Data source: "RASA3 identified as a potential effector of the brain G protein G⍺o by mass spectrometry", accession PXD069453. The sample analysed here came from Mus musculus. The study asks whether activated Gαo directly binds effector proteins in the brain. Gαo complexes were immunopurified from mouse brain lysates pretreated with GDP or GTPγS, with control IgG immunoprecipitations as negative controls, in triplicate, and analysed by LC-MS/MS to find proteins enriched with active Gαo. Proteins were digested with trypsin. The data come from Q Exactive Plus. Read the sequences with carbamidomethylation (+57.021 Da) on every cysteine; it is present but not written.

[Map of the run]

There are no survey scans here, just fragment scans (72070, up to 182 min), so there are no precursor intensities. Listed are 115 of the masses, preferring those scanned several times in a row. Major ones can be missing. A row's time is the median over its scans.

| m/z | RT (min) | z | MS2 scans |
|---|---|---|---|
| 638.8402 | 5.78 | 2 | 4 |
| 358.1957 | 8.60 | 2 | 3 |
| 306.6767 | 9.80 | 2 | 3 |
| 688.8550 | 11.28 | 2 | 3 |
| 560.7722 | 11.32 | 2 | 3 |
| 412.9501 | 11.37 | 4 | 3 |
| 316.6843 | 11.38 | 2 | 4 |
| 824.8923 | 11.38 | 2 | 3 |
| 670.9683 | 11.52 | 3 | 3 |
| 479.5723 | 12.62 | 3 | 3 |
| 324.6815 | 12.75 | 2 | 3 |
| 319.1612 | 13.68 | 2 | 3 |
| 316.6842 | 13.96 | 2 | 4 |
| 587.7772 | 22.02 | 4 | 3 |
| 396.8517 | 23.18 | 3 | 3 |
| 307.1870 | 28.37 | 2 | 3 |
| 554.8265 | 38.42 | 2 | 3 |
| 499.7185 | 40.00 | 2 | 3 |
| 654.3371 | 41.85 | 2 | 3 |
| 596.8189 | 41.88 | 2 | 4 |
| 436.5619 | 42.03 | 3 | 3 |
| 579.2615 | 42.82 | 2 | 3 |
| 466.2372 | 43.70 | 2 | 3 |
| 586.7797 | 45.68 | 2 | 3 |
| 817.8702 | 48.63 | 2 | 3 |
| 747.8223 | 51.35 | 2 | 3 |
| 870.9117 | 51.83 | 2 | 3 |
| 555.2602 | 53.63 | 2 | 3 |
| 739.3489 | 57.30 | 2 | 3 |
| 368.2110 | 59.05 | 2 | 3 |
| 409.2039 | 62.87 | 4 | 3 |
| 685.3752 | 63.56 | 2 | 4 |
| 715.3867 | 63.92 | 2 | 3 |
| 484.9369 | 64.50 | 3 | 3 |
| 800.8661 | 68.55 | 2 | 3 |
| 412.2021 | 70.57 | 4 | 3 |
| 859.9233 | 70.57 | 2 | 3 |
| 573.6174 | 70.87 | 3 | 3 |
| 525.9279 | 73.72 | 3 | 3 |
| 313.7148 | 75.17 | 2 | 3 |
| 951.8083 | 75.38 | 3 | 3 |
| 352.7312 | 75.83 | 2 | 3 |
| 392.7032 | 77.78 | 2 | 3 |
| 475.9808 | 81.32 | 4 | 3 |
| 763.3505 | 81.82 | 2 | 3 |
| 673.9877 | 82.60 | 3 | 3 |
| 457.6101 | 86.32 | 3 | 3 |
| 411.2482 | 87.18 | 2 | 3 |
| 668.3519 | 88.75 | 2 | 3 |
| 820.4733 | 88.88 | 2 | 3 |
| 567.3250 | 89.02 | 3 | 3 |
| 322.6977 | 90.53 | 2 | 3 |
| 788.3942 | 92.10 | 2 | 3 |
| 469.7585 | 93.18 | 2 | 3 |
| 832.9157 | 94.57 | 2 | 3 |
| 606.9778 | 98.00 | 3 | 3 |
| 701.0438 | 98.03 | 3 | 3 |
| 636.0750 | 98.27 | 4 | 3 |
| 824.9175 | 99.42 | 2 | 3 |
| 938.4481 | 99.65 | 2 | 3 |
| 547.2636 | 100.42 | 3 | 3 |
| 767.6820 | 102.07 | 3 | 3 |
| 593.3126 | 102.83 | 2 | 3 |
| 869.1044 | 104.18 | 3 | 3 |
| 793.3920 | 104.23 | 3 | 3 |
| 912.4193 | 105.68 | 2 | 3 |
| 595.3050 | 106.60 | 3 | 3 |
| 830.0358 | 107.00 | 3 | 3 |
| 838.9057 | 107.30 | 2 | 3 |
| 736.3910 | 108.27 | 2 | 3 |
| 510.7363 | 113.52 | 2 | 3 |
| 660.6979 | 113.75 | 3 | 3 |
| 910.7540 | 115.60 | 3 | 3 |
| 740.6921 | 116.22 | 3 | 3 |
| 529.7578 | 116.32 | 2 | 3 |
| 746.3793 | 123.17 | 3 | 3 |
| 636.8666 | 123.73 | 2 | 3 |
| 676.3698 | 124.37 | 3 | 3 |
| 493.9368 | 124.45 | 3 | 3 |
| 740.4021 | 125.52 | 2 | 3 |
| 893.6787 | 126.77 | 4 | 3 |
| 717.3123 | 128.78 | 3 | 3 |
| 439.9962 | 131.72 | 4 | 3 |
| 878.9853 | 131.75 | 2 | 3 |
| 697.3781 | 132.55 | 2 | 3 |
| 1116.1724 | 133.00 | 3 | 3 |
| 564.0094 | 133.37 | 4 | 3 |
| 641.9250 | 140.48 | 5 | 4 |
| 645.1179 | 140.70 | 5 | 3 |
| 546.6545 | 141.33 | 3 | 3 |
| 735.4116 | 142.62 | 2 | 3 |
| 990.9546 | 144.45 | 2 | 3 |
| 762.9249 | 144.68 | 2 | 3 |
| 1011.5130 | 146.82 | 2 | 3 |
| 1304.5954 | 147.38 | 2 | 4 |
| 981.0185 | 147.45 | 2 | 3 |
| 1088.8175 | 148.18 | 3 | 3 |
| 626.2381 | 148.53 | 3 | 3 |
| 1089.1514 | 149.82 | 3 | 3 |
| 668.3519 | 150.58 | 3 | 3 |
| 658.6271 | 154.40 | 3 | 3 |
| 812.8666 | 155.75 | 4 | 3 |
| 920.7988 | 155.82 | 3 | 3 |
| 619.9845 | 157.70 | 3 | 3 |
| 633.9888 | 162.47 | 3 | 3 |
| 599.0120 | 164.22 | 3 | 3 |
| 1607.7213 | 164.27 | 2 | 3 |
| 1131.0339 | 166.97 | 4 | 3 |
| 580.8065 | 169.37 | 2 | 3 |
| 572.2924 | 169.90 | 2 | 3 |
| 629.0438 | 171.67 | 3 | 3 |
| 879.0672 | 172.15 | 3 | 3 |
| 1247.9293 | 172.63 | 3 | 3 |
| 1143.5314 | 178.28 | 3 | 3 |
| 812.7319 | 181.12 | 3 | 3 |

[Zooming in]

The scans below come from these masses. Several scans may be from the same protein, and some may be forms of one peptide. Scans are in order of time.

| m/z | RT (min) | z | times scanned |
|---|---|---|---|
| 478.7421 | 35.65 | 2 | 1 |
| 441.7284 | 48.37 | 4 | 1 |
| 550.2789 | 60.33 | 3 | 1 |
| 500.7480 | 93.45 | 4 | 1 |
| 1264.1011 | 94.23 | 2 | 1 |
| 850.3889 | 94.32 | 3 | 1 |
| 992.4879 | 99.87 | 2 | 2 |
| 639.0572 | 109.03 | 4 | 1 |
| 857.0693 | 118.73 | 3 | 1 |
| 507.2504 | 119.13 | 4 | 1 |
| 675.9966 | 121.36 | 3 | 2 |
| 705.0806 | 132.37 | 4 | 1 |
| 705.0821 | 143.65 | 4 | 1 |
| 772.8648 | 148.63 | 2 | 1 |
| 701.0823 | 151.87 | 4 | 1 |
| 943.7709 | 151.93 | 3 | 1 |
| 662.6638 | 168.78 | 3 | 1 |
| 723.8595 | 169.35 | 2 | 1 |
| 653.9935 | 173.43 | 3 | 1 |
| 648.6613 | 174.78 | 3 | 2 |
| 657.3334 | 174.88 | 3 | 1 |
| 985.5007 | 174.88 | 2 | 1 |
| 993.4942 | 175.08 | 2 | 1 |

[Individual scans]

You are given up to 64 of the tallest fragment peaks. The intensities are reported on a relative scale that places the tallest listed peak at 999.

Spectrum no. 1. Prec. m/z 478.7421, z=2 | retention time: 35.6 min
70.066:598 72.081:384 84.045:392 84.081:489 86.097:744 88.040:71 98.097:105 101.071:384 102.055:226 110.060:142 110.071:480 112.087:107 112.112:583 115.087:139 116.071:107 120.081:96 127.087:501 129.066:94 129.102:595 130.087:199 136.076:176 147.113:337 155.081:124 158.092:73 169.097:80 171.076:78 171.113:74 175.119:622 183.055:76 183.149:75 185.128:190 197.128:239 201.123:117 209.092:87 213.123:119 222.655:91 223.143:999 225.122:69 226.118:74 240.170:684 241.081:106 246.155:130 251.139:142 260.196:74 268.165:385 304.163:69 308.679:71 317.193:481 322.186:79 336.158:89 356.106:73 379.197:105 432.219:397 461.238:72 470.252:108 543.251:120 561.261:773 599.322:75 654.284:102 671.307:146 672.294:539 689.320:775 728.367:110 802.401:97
ID: (+26)-QLQEDAAR (prob. 90%)
From: Spectrin beta chain, non-erythrocytic 1 (Sptbn1, Q62261)
Annotated peaks: 84.05 [imm(E-H2O)], 86.10 [imm(L/I)], 88.04 [imm(D)], 101.07 [imm(Q)], 102.06 [imm(E)], 112.09 [imm(R-NH3)], 127.09 [a1], 155.08 [b1], 158.09 [y1-NH3], 175.12 [y1], 240.17 [a2], 246.16 [y2], 251.14 [b2-NH3], 268.17 [b2], 317.19 [y3], 336.16 [y6-H2O 2+], 379.20 [b3-NH3], 432.22 [y4], 543.25 [y5-H2O], 561.26 [y5], 671.31 [y6-H2O], 672.29 [y6-NH3], 689.32 [y6], 802.40 [y7]

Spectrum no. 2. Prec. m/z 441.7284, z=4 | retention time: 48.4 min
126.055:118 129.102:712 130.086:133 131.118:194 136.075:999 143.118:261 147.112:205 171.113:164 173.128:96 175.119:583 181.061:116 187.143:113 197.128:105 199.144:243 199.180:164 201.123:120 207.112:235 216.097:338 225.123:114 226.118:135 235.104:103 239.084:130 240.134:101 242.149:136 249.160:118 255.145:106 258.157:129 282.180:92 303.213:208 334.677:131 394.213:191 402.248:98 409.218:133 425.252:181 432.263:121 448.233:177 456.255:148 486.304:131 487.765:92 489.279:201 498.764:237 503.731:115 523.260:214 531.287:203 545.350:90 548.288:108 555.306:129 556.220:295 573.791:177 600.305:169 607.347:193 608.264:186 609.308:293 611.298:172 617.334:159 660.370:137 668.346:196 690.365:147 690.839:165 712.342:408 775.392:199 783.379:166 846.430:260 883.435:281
ID: LQAAYAGDKADDIQ(deam)KR (prob. 98%)
From: Spectrin beta chain, non-erythrocytic 1 (Sptbn1, Q62261)
Annotated peaks: 136.08 [imm(Y)], 175.12 [y1], 225.12 [b2-NH3], 242.15 [b2], 303.21 [y2], 487.77 [y8 2+], 573.79 [y10 2+], 609.31 [y11 2+], 660.37 [y5], 690.84 [y12 2+], 775.39 [y6], 846.43 [y7]

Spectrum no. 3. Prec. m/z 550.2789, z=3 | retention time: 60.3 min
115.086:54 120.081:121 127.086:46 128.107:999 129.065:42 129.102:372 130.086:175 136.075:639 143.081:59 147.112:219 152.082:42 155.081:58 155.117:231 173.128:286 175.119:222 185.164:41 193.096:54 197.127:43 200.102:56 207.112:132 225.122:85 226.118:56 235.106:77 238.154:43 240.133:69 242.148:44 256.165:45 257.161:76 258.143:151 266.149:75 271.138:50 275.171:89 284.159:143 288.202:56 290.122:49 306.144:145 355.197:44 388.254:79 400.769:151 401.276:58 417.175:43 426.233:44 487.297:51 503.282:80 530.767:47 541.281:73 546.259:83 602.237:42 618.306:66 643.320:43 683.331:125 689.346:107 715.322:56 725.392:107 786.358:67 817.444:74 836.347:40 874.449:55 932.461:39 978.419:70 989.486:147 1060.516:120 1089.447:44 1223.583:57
ID: (ac)-LQAAYAGDKADDIQK (prob. 85%)
From: Spectrin beta chain, non-erythrocytic 1 (Sptbn1, Q62261)
Annotated peaks: 115.09 [internal AA-CO], 128.11 [a1], 129.07 [internal AG], 129.10 [y1-H2O], 130.09 [y1-NH3], 136.08 [imm(Y)], 143.08 [internal AA], 147.11 [y1], 200.10 [internal QA], 207.11 [internal AY-CO], 235.11 [internal AY], 242.15 [internal IQ], 256.17 [a2], 257.16 [y2-H2O], 258.14 [y2-NH3], 266.15 [b2-H2O], 271.14 [internal QAA], 275.17 [y2], 284.16 [b2], 306.14 [internal AAY], 355.20 [b3], 388.25 [y3], 426.23 [b4], 503.28 [y4], 530.77 [y10 2+], 618.31 [y5], 683.33 [y13 2+], 689.35 [y6], 817.44 [y7], 932.46 [y8], 989.49 [y9], 1060.52 [y10], 1223.58 [y11]

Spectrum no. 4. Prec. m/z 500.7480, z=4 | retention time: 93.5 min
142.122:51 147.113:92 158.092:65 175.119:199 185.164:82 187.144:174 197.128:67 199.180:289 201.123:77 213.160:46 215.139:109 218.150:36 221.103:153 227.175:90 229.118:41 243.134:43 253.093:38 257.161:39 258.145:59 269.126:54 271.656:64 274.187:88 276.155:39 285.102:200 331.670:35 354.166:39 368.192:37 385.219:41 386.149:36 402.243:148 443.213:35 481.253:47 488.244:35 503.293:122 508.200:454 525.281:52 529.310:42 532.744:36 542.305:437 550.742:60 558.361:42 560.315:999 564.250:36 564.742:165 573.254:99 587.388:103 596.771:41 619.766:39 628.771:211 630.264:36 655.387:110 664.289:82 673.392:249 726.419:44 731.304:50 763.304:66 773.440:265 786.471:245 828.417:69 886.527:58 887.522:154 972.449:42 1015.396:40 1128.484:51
ID: M(ox)HTTFEHDIQALGTQVR (prob. 99%)
From: Spectrin beta chain, non-erythrocytic 1 (Sptbn1, Q62261)
Annotated peaks: 158.09 [y1-NH3], 175.12 [y1], 201.12 [internal DI-CO], 221.10 [b2-CH4SO], 229.12 [internal DI], 253.09 [internal HD], 257.16 [y2-NH3], 271.66 [y5-H2O 2+], 274.19 [y2], 285.10 [b2], 385.22 [y3-NH3], 386.15 [b3], 402.24 [y3], 503.29 [y4], 508.20 [b8 2+], 542.31 [y5-H2O], 560.32 [y5], 564.74 [b9 2+], 619.77 [b10-H2O 2+], 628.77 [b10 2+], 655.39 [y6-H2O], 664.29 [b11 2+], 673.39 [y6], 726.42 [y7-H2O], 763.30 [b6], 1015.40 [b8], 1128.48 [b9]

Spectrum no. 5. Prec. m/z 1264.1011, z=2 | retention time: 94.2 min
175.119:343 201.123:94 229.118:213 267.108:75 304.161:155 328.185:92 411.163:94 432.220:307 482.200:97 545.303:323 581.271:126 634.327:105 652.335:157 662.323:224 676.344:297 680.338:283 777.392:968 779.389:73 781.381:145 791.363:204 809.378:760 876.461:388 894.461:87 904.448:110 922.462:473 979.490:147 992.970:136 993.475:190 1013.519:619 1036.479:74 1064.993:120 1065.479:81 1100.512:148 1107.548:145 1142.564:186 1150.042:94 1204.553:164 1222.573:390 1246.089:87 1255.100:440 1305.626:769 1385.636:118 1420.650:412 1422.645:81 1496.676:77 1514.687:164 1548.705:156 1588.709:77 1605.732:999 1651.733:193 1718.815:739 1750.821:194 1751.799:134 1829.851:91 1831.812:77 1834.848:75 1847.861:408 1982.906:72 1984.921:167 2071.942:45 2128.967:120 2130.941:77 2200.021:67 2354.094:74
ID: EVVAGSHELGQDYEHVTMLQER (prob. 99%)
From: Spectrin beta chain, non-erythrocytic 1 (Sptbn1, Q62261)
Annotated peaks: 175.12 [y1], 201.12 [a2], 229.12 [b2], 267.11 [internal HE], 304.16 [y2], 328.19 [b3], 411.16 [internal GSHE], 432.22 [y3], 545.30 [y4], 662.32 [b7-H2O], 676.34 [y5], 680.34 [b7], 777.39 [y6], 781.38 [a8], 791.36 [b8-H2O], 809.38 [b8], 876.46 [y7], 904.45 [b9-H2O], 922.46 [b9], 979.49 [b10], 992.97 [y16 2+], 993.48 [y16 2+ M+1], 1013.52 [y8], 1036.48 [y17 2+], 1064.99 [y18 2+], 1100.51 [y19 2+], 1107.55 [b11], 1142.56 [y9], 1150.04 [y20 2+], 1204.55 [b12-H2O], 1222.57 [b12], 1255.10 [precursor-H2O 2+], 1305.63 [y10], 1385.64 [b13], 1420.65 [y11], 1496.68 [b14-H2O], 1514.69 [b14], 1548.71 [y12], 1588.71 [y13-NH3], 1605.73 [y13], 1651.73 [b15], 1718.82 [y14], 1750.82 [b16], 1829.85 [y15-H2O], 1847.86 [y15], 1982.91 [b18], 1984.92 [y16], 2071.94 [y17], 2128.97 [y18], 2200.02 [y19]

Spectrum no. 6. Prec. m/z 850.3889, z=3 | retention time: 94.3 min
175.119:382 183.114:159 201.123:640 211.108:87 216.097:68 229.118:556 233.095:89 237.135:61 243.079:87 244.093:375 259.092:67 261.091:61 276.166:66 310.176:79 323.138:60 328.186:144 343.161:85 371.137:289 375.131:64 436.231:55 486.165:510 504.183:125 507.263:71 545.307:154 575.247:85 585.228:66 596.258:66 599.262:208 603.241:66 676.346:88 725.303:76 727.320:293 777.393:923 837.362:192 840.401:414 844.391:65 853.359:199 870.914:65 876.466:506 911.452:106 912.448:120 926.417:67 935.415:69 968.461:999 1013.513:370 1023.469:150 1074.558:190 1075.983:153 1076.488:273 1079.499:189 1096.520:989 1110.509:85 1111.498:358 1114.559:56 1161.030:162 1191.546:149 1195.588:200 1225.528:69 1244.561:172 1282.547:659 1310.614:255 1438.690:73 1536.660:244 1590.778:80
Relative to scan 5, the neutral mass is about 21.96 Da heavier. Recurring here: scan 5's b2, b3, y1, y4, y5, y6, y7 and y8. Moved by the same mass, divided by the ion's charge: scan 5's b14 to 1536.66, y18 2+ to 1075.98, y19 2+ to 1111.50, y20 2+ to 1161.03.
ID: EVVAGSHELGQDYEHVTMLQER + a sodium ion in place of a proton (+21.982 Da) (site open) (prob. 90%)
From: Spectrin beta chain, non-erythrocytic 1 (Sptbn1, Q62261)
Annotated peaks: 175.12 [y1], 201.12 [a2], 211.11 [b2-H2O], 216.10 [internal AGS], 229.12 [b2], 310.18 [b3-H2O], 328.19 [b3], 507.26 [y8 2+], 545.31 [y4], 676.35 [y5], 777.39 [y6], 837.36 [b15 2+], 844.39 [precursor-H2O 3+], 870.91 [y14 2+], 876.47 [y7], 926.42 [y15-H2O 2+], 935.42 [y15 2+], 1013.51 [y8], 1075.98 [y18 2+], 1076.49 [y18 2+ M+1], 1111.50 [y19 2+], 1161.03 [y20 2+], 1536.66 [b14]

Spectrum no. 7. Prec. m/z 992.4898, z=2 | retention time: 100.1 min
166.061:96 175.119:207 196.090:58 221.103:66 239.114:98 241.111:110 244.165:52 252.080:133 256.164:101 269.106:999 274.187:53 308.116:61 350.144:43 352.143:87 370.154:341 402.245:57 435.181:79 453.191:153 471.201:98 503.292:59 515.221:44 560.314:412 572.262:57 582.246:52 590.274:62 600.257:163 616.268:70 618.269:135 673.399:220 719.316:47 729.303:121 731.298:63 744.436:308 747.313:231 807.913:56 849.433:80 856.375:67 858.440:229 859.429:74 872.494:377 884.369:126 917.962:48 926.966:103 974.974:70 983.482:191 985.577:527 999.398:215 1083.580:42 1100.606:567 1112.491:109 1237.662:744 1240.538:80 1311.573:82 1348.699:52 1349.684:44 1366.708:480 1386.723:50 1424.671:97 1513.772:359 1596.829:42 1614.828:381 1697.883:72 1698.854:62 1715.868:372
Relative to scan 4, the neutral mass is about 16.00 Da lighter. Recurring here: scan 4's y1, y2, y3, y4, y5 and y6. Moved by the same mass: that scan's b2 to 269.11, b3 to 370.15, b6 to 747.31, b8 to 999.40, b9 to 1112.49.
ID: MHTTFEHDIQALGTQVR (prob. 99%)
From: Spectrin beta chain, non-erythrocytic 1 (Sptbn1, Q62261)
Annotated peaks: 175.12 [y1], 221.10 [internal HT-H2O], 239.11 [internal HT], 241.11 [a2], 269.11 [b2], 274.19 [y2], 352.14 [b3-H2O], 370.15 [b3], 402.25 [y3], 453.19 [b4-H2O], 471.20 [b4], 503.29 [y4], 515.22 [internal TFEH], 560.31 [y5], 590.27 [a5], 600.26 [b5-H2O], 618.27 [b5], 673.40 [y6], 719.32 [a6], 729.30 [b6-H2O], 744.44 [y7], 747.31 [b6], 807.91 [y14 2+], 849.43 [y15-H2O 2+], 856.38 [a7], 858.44 [y15 2+], 872.49 [y8], 884.37 [b7], 917.96 [y16-H2O 2+], 926.97 [y16 2+], 983.48 [precursor-H2O 2+], 985.58 [y9], 999.40 [b8], 1083.58 [y10-NH3], 1100.61 [y10], 1112.49 [b9], 1237.66 [y11], 1240.54 [b10], 1311.57 [b11], 1348.70 [y12-H2O], 1349.68 [y12-NH3], 1366.71 [y12], 1424.67 [b12], 1513.77 [y13], 1614.83 [y14], 1698.85 [y15-NH3], 1715.87 [y15]

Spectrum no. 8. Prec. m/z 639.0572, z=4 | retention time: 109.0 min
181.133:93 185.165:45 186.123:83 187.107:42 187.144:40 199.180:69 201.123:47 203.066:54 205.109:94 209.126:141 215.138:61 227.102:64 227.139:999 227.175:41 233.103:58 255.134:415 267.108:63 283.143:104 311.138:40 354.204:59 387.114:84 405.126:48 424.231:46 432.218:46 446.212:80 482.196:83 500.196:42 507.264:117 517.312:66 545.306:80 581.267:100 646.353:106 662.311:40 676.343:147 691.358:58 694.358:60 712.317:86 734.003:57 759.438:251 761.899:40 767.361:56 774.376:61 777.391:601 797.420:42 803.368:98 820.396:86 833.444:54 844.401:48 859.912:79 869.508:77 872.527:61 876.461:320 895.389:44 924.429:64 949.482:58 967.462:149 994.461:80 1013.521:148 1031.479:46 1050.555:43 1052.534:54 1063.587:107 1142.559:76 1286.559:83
Relative to scan 5, this peptide measures about 26.01 Da heavier. The peaks in common include that scan's y3, y4, y5, y6, y7, y8 and y9. Moved by the same mass: scan 5's b2 to 255.13, b3 to 354.20.
ID: (+26)-EVVAGSHELGQDYEHVTMLQER (prob. 85%)
From: Spectrin beta chain, non-erythrocytic 1 (Sptbn1, Q62261)
Annotated peaks: 201.12 [internal VT], 227.14 [a2], 255.13 [b2], 267.11 [internal HE], 354.20 [b3], 432.22 [y3], 507.26 [y8 2+], 545.31 [y4], 662.31 [y16 3+], 676.34 [y5], 734.00 [y19 3+], 777.39 [y6], 803.37 [y13 2+], 859.91 [y14 2+], 876.46 [y7], 924.43 [y15 2+], 1013.52 [y8], 1142.56 [y9]

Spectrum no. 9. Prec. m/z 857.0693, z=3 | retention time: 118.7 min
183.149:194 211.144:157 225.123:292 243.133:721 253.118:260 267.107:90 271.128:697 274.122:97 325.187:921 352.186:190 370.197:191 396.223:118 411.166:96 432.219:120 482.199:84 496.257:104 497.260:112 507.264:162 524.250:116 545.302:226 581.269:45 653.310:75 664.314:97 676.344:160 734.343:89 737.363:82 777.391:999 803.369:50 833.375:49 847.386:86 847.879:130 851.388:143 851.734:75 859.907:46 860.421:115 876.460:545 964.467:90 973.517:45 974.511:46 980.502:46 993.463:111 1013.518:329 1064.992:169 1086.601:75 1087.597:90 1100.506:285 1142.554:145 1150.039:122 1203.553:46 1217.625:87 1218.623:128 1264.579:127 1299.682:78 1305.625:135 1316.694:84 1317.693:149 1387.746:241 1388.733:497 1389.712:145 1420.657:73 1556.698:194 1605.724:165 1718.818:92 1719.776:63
Relative to scan 5, the neutral mass is about 42.00 Da heavier. Shared peaks include that scan's y9, y10, y11, y13, y14, y18 2+, y19 2+ and y20 2+. Moved by the same mass: that scan's b8 to 851.39, b9 to 964.47, b12 to 1264.58, b14 to 1556.70.
ID: (ac)-EVVAGSHELGQDYEHVTMLQER (prob. 80%)
From: Spectrin beta chain, non-erythrocytic 1 (Sptbn1, Q62261), if the peptide is right
Annotated peaks: 243.13 [a2], 253.12 [b2-H2O], 267.11 [internal HE], 271.13 [b2], 352.19 [b3-H2O], 370.20 [b3], 432.22 [y3], 507.26 [y8 2+], 545.30 [y4], 653.31 [y10 2+], 676.34 [y5], 777.39 [y6], 803.37 [y13 2+], 833.38 [b8-H2O], 851.39 [b8], 859.91 [y14 2+], 876.46 [y7], 964.47 [b9], 1013.52 [y8], 1064.99 [y18 2+], 1100.51 [y19 2+], 1142.55 [y9], 1150.04 [y20 2+], 1264.58 [b12], 1305.63 [y10], 1420.66 [y11], 1556.70 [b14], 1605.72 [y13], 1718.82 [y14]

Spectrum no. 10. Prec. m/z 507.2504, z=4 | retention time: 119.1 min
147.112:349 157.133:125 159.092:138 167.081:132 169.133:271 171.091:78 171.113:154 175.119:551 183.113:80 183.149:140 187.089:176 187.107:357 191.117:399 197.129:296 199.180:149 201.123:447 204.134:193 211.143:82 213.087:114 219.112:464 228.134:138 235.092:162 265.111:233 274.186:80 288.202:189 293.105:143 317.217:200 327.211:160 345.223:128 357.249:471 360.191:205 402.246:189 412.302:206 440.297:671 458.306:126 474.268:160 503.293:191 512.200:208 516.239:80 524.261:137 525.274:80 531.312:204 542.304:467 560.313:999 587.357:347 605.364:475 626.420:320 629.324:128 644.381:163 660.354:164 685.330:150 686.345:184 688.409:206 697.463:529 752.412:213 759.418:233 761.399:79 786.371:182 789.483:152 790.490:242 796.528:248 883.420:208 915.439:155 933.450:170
ID: (ac)-MHTTFEHDIQALGTQVR (prob. 40%)
From: Spectrin beta chain, non-erythrocytic 1 (Sptbn1, Q62261), if the peptide is right
Annotated peaks: 175.12 [y1], 274.19 [y2], 293.11 [b2-H2O], 402.25 [y3], 503.29 [y4], 512.20 [b8-H2O 2+], 542.30 [y5-H2O], 560.31 [y5]

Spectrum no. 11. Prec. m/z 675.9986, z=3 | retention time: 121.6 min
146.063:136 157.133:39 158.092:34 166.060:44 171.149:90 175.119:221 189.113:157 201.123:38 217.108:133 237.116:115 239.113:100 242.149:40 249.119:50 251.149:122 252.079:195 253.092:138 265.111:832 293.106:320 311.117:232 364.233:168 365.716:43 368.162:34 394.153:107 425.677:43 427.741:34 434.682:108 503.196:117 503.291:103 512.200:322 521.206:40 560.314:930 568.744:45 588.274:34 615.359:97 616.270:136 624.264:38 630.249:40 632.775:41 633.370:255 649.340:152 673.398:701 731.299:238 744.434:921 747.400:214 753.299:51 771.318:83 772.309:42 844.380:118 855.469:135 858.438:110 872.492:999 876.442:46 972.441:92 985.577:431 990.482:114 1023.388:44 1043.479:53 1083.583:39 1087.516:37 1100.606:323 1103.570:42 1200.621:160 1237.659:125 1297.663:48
Against scan 4, the neutral mass is about 26.01 Da heavier. Recurring here: scan 4's y1, y4, y5 and y6. Moved by the same mass, divided by the ion's charge: that scan's b2 to 311.12, b8 2+ to 521.21.
ID: (+26)-M(ox)HTTFEHDIQALGTQVR (prob. 85%)
From: Spectrin beta chain, non-erythrocytic 1 (Sptbn1, Q62261)
Annotated peaks: 146.06 [a1], 158.09 [y1-NH3], 175.12 [y1], 239.11 [internal HT], 242.15 [internal IQ], 253.09 [internal HD], 293.11 [b2-H2O], 311.12 [b2], 394.15 [b3-H2O], 427.74 [y8-H2O 2+], 503.29 [y4], 512.20 [b8-H2O 2+], 521.21 [b8 2+], 560.31 [y5], 568.74 [b9-H2O 2+], 632.78 [b10-H2O 2+], 673.40 [y6], 744.43 [y7], 771.32 [b6-H2O], 855.47 [y8-NH3], 858.44 [y15 2+], 872.49 [y8], 985.58 [y9], 1023.39 [b8-H2O], 1083.58 [y10-NH3], 1100.61 [y10], 1237.66 [y11]

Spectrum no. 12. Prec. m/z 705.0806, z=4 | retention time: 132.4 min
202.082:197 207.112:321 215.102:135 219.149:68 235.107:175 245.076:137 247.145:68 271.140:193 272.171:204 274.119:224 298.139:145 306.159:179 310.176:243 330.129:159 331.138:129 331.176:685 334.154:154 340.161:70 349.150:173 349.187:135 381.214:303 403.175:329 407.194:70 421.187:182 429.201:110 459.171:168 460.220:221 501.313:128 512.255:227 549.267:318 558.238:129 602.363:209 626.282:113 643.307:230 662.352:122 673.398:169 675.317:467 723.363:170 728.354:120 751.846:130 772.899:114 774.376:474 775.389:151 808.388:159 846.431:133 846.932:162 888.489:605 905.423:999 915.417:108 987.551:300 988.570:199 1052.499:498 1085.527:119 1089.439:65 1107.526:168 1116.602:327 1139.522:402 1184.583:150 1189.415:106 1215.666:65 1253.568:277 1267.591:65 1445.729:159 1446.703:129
ID: VDTVNNMADELINSGHSDAATIAEW(ox)K (prob. 40%)
From: Spectrin beta chain, non-erythrocytic 1 (Sptbn1, Q62261), if the peptide is right
Annotated peaks: 215.10 [b2], 298.14 [b3-H2O], 331.18 [y2-H2O], 349.19 [y2], 460.22 [y3-H2O], 549.27 [y4], 626.28 [b6-NH3], 643.31 [b6], 662.35 [y5], 751.85 [y14 2+], 808.39 [y15 2+], 1089.44 [b10], 1107.53 [y10]

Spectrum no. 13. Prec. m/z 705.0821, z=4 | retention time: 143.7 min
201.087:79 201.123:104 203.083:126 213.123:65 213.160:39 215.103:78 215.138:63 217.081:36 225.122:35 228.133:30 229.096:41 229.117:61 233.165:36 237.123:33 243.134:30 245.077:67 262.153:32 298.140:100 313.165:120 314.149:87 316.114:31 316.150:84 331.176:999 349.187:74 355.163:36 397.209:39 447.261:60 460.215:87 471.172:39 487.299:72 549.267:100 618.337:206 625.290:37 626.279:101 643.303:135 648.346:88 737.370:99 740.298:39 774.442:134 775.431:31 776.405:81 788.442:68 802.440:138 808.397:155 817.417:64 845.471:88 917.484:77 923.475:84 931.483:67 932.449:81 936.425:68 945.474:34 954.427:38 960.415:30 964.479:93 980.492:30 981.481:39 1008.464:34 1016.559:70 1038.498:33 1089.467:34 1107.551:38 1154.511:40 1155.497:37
ID: VDTVNNMADELINSGHSDAATIAEW(ox)K (prob. 40%)
From: Spectrin beta chain, non-erythrocytic 1 (Sptbn1, Q62261), if the peptide is right
Annotated peaks: 215.10 [b2], 298.14 [b3-H2O], 316.11 [internal ADE], 316.15 [b3], 331.18 [y2-H2O], 349.19 [y2], 397.21 [b4-H2O], 460.22 [y3-H2O], 549.27 [y4], 625.29 [b6-H2O], 626.28 [b6-NH3], 643.30 [b6], 808.40 [y15 2+], 817.42 [y7-NH3], 960.42 [b9], 1089.47 [b10], 1107.55 [y10]

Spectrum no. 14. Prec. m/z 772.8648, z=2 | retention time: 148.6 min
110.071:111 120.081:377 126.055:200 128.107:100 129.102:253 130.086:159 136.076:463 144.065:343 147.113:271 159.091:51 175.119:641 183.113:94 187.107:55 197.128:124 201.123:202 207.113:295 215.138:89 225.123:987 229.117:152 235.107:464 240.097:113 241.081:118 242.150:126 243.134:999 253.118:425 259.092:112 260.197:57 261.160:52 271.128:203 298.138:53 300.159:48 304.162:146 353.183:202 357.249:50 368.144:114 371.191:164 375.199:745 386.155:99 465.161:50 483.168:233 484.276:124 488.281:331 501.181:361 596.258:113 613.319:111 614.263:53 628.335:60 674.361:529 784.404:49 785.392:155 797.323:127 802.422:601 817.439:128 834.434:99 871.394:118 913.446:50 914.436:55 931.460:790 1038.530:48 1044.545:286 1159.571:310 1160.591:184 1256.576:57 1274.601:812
ID: (ac)-EVDDLEQWIAER (prob. 45%)
From: Spectrin beta chain, non-erythrocytic 1 (Sptbn1, Q62261), if the peptide is right
Annotated peaks: 144.07 [a1], 159.09 [imm(W)], 175.12 [y1], 201.12 [internal DL-CO], 229.12 [internal DL], 243.13 [a2], 253.12 [b2-H2O], 271.13 [b2], 304.16 [y2], 353.18 [internal LEQ-H2O], 368.14 [b3-H2O], 371.19 [internal LEQ], 375.20 [y3], 386.16 [b3], 483.17 [b4-H2O], 488.28 [y4], 501.18 [b4], 596.26 [b5-H2O], 614.26 [b5], 674.36 [y5], 784.40 [y6-H2O], 785.39 [y6-NH3], 802.42 [y6], 913.45 [y7-H2O], 914.44 [y7-NH3], 931.46 [y7], 1044.55 [y8], 1159.57 [y9], 1256.58 [y10-H2O], 1274.60 [y10]

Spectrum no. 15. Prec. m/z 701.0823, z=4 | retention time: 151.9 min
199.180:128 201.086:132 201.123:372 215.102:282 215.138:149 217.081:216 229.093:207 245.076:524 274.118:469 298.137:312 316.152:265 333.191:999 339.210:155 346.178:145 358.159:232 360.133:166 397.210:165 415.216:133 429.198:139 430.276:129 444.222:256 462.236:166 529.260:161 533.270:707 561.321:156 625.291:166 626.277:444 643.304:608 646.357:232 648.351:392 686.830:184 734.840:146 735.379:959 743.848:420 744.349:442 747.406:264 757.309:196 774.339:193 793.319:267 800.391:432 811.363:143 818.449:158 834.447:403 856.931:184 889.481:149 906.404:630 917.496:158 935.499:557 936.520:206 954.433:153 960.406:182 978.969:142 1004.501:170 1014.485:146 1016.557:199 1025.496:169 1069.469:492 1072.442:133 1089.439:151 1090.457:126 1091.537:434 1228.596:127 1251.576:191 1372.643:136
ID: VDTVNNMADELINSGHSDAATIAEWK (prob. 99%)
From: Spectrin beta chain, non-erythrocytic 1 (Sptbn1, Q62261)
Annotated peaks: 201.09 [internal AE], 201.12 [internal TV], 215.10 [b2], 215.14 [internal TI], 217.08 [internal DT], 229.09 [internal NN], 245.08 [internal DE], 298.14 [b3-H2O], 316.15 [b3], 333.19 [y2], 358.16 [internal DEL], 360.13 [internal NNM], 397.21 [b4-H2O], 415.22 [b4], 429.20 [internal ADEL], 444.22 [y3-H2O], 462.24 [y3], 529.26 [b5], 533.27 [y4], 625.29 [b6-H2O], 626.28 [b6-NH3], 643.30 [b6], 646.36 [y5], 686.83 [y13 2+], 734.84 [y14-H2O 2+], 743.85 [y14 2+], 744.35 [y14 2+ M+1], 747.41 [y6], 757.31 [b7-NH3], 774.34 [b7], 800.39 [y15 2+], 818.45 [y7], 856.93 [y16 2+], 889.48 [y8], 960.41 [b9], 978.97 [y18 2+], 1004.50 [y9], 1014.49 [y19 2+], 1069.47 [b21-H2O 2+], 1089.44 [b10], 1091.54 [y10], 1228.60 [y11], 1372.64 [y13]

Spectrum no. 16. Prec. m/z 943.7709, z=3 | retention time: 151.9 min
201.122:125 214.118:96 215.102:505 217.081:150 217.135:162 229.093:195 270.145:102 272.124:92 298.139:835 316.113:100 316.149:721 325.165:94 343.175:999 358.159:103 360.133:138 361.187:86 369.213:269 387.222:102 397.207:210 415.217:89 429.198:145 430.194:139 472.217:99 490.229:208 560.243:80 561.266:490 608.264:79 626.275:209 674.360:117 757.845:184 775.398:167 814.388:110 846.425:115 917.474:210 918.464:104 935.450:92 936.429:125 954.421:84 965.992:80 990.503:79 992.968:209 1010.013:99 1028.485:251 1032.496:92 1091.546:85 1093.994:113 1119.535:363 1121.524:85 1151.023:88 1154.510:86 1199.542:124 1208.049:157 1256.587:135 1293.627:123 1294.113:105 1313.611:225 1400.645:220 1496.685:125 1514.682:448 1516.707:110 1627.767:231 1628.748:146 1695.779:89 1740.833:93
ID: not identified

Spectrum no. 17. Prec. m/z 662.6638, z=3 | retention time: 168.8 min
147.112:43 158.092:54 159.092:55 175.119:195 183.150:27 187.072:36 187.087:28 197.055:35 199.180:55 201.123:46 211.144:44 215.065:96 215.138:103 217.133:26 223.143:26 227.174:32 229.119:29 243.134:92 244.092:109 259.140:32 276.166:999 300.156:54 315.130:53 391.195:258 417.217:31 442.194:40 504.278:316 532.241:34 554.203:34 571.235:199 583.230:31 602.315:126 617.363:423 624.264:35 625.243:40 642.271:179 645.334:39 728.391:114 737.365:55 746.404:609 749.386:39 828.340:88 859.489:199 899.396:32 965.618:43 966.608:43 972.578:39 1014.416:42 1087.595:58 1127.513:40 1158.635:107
ID: (ac)-DGLNEAWADLLELIDTR (prob. 80%)
From: Spectrin beta chain, non-erythrocytic 1 (Sptbn1, Q62261), if the peptide is right
Annotated peaks: 158.09 [y1-NH3], 159.09 [imm(W)], 175.12 [y1], 187.07 [a2], 197.06 [b2-H2O], 199.18 [internal LL-CO], 201.12 [internal DL-CO], 215.07 [b2], 215.14 [internal LE-CO], 227.17 [internal LL], 229.12 [internal DL], 243.13 [internal LE], 244.09 [internal NE], 259.14 [y2-NH3], 276.17 [y2], 300.16 [a3], 315.13 [internal NEA], 391.20 [y3], 442.19 [b4], 504.28 [y4], 554.20 [b5-NH3], 571.24 [b5], 617.36 [y5], 624.26 [b6-H2O], 625.24 [b6-NH3], 642.27 [b6], 728.39 [y6-H2O], 746.40 [y6], 859.49 [y7], 899.40 [b8], 972.58 [y8], 1014.42 [b9], 1087.60 [y9], 1158.64 [y10]

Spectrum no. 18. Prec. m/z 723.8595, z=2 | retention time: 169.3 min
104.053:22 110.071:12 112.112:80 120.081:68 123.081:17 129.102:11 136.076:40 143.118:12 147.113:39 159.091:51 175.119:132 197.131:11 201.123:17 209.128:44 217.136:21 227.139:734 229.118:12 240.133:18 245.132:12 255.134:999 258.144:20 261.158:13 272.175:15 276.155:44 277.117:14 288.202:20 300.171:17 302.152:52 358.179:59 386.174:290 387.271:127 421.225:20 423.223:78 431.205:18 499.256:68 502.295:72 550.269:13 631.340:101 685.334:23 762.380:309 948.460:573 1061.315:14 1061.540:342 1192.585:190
ID: (+26)-DLMLWMEDVIR (prob. 85%)
From: Spectrin beta chain, non-erythrocytic 1 (Sptbn1, Q62261)
Annotated peaks: 104.05 [imm(M)], 159.09 [imm(W)], 175.12 [y1], 217.14 [internal LM-CO], 227.14 [a2], 245.13 [internal LM], 255.13 [b2], 272.18 [internal LW-CO], 288.20 [y2], 300.17 [internal LW], 358.18 [a3], 386.17 [b3], 387.27 [y3], 499.26 [b4], 502.30 [y4], 631.34 [y5], 685.33 [b5], 762.38 [y6], 948.46 [y7], 1061.54 [y8], 1192.59 [y9]

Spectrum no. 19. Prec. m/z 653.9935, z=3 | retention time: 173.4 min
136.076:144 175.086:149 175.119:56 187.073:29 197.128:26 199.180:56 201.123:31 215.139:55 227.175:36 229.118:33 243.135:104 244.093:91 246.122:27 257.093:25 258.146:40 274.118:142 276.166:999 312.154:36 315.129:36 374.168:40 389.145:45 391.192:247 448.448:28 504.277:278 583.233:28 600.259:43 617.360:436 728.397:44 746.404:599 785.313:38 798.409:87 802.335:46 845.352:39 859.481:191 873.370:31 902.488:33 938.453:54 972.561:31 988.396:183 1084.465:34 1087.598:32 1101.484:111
ID: DGLNEAW(ox)ADLLELIDTR (prob. 90%)
From: Spectrin beta chain, non-erythrocytic 1 (Sptbn1, Q62261)
Annotated peaks: 175.12 [y1], 199.18 [internal LL-CO], 201.12 [internal DL-CO], 215.14 [internal LE-CO], 227.18 [internal LL], 229.12 [internal DL], 243.14 [internal LE], 244.09 [internal NE], 246.12 [internal AW(ox)-CO], 258.15 [a3], 274.12 [internal AW(ox)], 276.17 [y2], 315.13 [internal NEA], 374.17 [y3-NH3], 389.15 [internal W(ox)AD], 391.19 [y3], 504.28 [y4], 583.23 [b6-NH3], 600.26 [b6], 617.36 [y5], 728.40 [y6-H2O], 746.40 [y6], 785.31 [b7-NH3], 802.34 [b7], 859.48 [y7], 873.37 [b8], 972.56 [y8], 988.40 [b9], 1084.47 [b10-NH3], 1087.60 [y9], 1101.48 [b10]

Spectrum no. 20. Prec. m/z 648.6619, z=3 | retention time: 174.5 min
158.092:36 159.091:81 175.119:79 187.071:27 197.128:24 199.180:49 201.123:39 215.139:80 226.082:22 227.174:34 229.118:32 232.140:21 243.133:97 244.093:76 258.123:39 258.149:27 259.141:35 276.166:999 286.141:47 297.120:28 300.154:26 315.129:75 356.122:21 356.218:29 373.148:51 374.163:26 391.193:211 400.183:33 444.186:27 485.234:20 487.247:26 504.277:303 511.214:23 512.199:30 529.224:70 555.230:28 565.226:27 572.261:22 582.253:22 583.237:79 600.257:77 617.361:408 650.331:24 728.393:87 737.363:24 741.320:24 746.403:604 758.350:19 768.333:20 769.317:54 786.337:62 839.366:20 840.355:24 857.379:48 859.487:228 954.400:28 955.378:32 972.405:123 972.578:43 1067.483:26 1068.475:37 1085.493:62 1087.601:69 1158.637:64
Compared with scan 19, the neutral mass is about 15.99 Da lighter. The peaks in common include scan 19's y2, y3, y4, y5, y6, y7, y8 and y9. Shifted by that mass: scan 19's b7 to 786.34, b8 to 857.38, b9 to 972.41, b10 to 1085.49.
ID: DGLNEAWADLLELIDTR (prob. 99%)
From: Spectrin beta chain, non-erythrocytic 1 (Sptbn1, Q62261)
Annotated peaks: 158.09 [y1-NH3], 159.09 [imm(W)], 175.12 [y1], 187.07 [internal AD], 199.18 [internal LL-CO], 201.12 [internal DL-CO], 215.14 [internal LE-CO], 226.08 [internal NE-H2O], 227.17 [internal LL], 229.12 [internal DL], 243.13 [internal LE], 244.09 [internal NE], 258.12 [internal AW], 259.14 [y2-NH3], 276.17 [y2], 286.14 [b3], 297.12 [internal NEA-H2O], 300.15 [internal ADL], 315.13 [internal NEA], 356.22 [internal LLE], 373.15 [internal WAD], 374.16 [y3-NH3], 391.19 [y3], 400.18 [b4], 444.19 [internal AWAD], 487.25 [y4-NH3], 504.28 [y4], 511.21 [b5-H2O], 512.20 [b5-NH3], 529.22 [b5], 582.25 [b6-H2O], 583.24 [b6-NH3], 600.26 [b6], 617.36 [y5], 728.39 [y6-H2O], 746.40 [y6], 758.35 [a7], 768.33 [b7-H2O], 769.32 [b7-NH3], 786.34 [b7], 839.37 [b8-H2O], 840.36 [b8-NH3], 857.38 [b8], 859.49 [y7], 954.40 [b9-H2O], 955.38 [b9-NH3], 972.41 [b9], 972.58 [y8], 1067.48 [b10-H2O], 1085.49 [b10], 1087.60 [y9], 1158.64 [y10]

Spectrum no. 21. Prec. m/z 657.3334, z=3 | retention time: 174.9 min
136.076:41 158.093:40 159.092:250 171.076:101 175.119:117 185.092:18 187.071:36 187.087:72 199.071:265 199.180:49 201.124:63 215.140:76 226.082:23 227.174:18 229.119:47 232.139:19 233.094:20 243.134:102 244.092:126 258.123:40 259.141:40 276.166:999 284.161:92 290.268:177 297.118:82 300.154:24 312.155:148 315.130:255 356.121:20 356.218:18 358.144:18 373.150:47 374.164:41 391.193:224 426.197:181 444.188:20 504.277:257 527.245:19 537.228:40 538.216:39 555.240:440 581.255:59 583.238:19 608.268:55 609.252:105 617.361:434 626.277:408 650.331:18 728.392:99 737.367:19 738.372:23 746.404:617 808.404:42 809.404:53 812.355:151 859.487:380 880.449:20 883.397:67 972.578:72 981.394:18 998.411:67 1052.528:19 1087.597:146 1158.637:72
Against scan 20, this peptide measures about 26.01 Da heavier. The peaks in common include scan 20's y3, y4, y5, y6, y7, y8, y9 and y10. Moved by the same mass: that scan's b3 to 312.16, b4 to 426.20, b5 to 555.24, b6 to 626.28, b7 to 812.36.
ID: (+26)-DGLNEAWADLLELIDTR (prob. 90%)
From: Spectrin beta chain, non-erythrocytic 1 (Sptbn1, Q62261)
Annotated peaks: 158.09 [y1-NH3], 159.09 [imm(W)], 171.08 [a2], 175.12 [y1], 187.07 [internal AD], 199.07 [b2], 199.18 [internal LL-CO], 201.12 [internal DL-CO], 215.14 [internal LE-CO], 226.08 [internal NE-H2O], 227.17 [internal LL], 229.12 [internal DL], 243.13 [internal LE], 244.09 [internal NE], 258.12 [internal AW], 259.14 [y2-NH3], 276.17 [y2], 284.16 [a3], 297.12 [internal NEA-H2O], 300.15 [internal ADL], 312.16 [b3], 315.13 [internal NEA], 356.22 [internal LLE], 373.15 [internal WAD], 374.16 [y3-NH3], 391.19 [y3], 426.20 [b4], 444.19 [internal AWAD], 504.28 [y4], 527.25 [a5], 537.23 [b5-H2O], 538.22 [b5-NH3], 555.24 [b5], 608.27 [b6-H2O], 609.25 [b6-NH3], 617.36 [y5], 626.28 [b6], 728.39 [y6-H2O], 746.40 [y6], 812.36 [b7], 859.49 [y7], 883.40 [b8], 972.58 [y8], 981.39 [b9-NH3], 998.41 [b9], 1087.60 [y9], 1158.64 [y10]

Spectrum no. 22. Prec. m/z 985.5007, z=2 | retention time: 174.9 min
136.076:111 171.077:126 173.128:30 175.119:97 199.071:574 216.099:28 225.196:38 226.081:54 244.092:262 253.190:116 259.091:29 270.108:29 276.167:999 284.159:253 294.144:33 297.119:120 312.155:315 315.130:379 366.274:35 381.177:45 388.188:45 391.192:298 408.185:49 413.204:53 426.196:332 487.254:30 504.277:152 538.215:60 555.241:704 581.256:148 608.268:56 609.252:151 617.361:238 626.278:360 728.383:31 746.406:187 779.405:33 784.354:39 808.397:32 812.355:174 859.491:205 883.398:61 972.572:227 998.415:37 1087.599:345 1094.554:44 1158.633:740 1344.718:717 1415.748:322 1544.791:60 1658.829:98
Same neutral mass as scan 21, at another charge and at about the same time. Recurring here: that scan's y3, y4, y5, y6, y7, y8, y9 and y10.
ID: (+26)-DGLNEAWADLLELIDTR (prob. 75%)
From: Spectrin beta chain, non-erythrocytic 1 (Sptbn1, Q62261), if the peptide is right
Annotated peaks: 171.08 [a2], 175.12 [y1], 199.07 [b2], 216.10 [internal NE-CO], 226.08 [internal NE-H2O], 244.09 [internal NE], 276.17 [y2], 284.16 [a3], 294.14 [b3-H2O], 297.12 [internal NEA-H2O], 312.16 [b3], 315.13 [internal NEA], 391.19 [y3], 408.19 [b4-H2O], 426.20 [b4], 487.25 [y4-NH3], 504.28 [y4], 538.22 [b5-NH3], 555.24 [b5], 608.27 [b6-H2O], 609.25 [b6-NH3], 617.36 [y5], 626.28 [b6], 746.41 [y6], 812.36 [b7], 859.49 [y7], 883.40 [b8], 972.57 [y8], 998.42 [b9], 1087.60 [y9], 1158.63 [y10], 1344.72 [y11], 1415.75 [y12], 1544.79 [y13], 1658.83 [y14]

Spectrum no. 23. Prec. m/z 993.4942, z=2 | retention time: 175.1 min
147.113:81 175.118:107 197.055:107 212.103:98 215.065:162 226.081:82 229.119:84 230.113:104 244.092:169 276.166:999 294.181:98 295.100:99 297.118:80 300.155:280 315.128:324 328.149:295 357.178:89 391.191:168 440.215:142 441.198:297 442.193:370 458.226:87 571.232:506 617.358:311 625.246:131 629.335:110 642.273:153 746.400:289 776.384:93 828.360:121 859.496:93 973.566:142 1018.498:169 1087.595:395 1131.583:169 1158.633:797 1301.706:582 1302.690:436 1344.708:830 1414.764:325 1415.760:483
Against scan 20, this peptide measures about 42.01 Da heavier. The peaks in common include scan 20's y1, y2, y3, y5, y6, y7, y9 and y10. Shifted by that mass: that scan's b3 to 328.15, b4 to 442.19, b5 to 571.23, b6 to 642.27, b7 to 828.36.
ID: (ac)-DGLNEAWADLLELIDTR (prob. 85%)
From: Spectrin beta chain, non-erythrocytic 1 (Sptbn1, Q62261)
Annotated peaks: 175.12 [y1], 197.06 [b2-H2O], 215.07 [b2], 226.08 [internal NE-H2O], 229.12 [internal DL], 244.09 [internal NE], 276.17 [y2], 297.12 [internal NEA-H2O], 300.16 [a3], 315.13 [internal NEA], 328.15 [b3], 357.18 [internal LNE], 391.19 [y3], 442.19 [b4], 571.23 [b5], 617.36 [y5], 625.25 [b6-NH3], 642.27 [b6], 746.40 [y6], 828.36 [b7], 859.50 [y7], 1087.60 [y9], 1158.63 [y10], 1344.71 [y11], 1415.76 [y12]

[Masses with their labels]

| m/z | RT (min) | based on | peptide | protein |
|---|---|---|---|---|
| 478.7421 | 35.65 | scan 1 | (+26)-QLQEDAAR | Sptbn1 |
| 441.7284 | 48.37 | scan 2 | LQAAYAGDKADDIQ(deam)KR | Sptbn1 |
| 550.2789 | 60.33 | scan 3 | (ac)-LQAAYAGDKADDIQK | Sptbn1 |
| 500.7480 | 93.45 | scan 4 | M(ox)HTTFEHDIQALGTQVR | Sptbn1 |
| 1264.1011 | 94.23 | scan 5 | EVVAGSHELGQDYEHVTMLQER | Sptbn1 |
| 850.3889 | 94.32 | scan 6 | EVVAGSHELGQDYEHVTMLQER + a sodium ion in place of a proton (+21.982 Da) (site open) | Sptbn1 |
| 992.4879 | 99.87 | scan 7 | MHTTFEHDIQALGTQVR | Sptbn1 |
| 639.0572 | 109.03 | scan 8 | (+26)-EVVAGSHELGQDYEHVTMLQER | Sptbn1 |
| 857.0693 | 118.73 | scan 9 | (ac)-EVVAGSHELGQDYEHVTMLQER (uncertain) | Sptbn1, if the peptide is right |
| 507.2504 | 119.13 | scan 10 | (ac)-MHTTFEHDIQALGTQVR (only a guess) | Sptbn1, if the peptide is right |
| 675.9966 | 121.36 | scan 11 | (+26)-M(ox)HTTFEHDIQALGTQVR | Sptbn1 |
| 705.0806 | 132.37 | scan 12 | VDTVNNMADELINSGHSDAATIAEW(ox)K (only a guess) | Sptbn1, if the peptide is right |
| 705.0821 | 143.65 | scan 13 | VDTVNNMADELINSGHSDAATIAEW(ox)K (only a guess) | Sptbn1, if the peptide is right |
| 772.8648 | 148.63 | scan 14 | (ac)-EVDDLEQWIAER (only a guess) | Sptbn1, if the peptide is right |
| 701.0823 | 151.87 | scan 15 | VDTVNNMADELINSGHSDAATIAEWK | Sptbn1 |
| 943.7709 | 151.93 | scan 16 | unassigned | - |
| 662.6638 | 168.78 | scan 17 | (ac)-DGLNEAWADLLELIDTR (uncertain) | Sptbn1, if the peptide is right |
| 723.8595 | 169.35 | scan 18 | (+26)-DLMLWMEDVIR | Sptbn1 |
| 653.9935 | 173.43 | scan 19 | DGLNEAW(ox)ADLLELIDTR | Sptbn1 |
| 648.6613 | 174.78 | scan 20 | DGLNEAWADLLELIDTR | Sptbn1 |
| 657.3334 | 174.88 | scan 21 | (+26)-DGLNEAWADLLELIDTR | Sptbn1 |
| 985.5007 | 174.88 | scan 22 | (+26)-DGLNEAWADLLELIDTR (uncertain) | Sptbn1, if the peptide is right |
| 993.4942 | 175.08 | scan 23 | (ac)-DGLNEAWADLLELIDTR | Sptbn1 |

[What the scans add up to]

- Scans 1, 2, 3, 4, 5, 6, 7, 8, 11, 15, 18, 19, 20, 21 and 23: 8 peptides of Spectrin beta chain, non-erythrocytic 1 (Sptbn1, Q62261). These scans cover residues 1718-1739, 1755-1797, 1845-1885 and 1922-1932 of its 2363 residues. Scans 9, 10, 12, 13, 14, 17 and 22 may belong here too.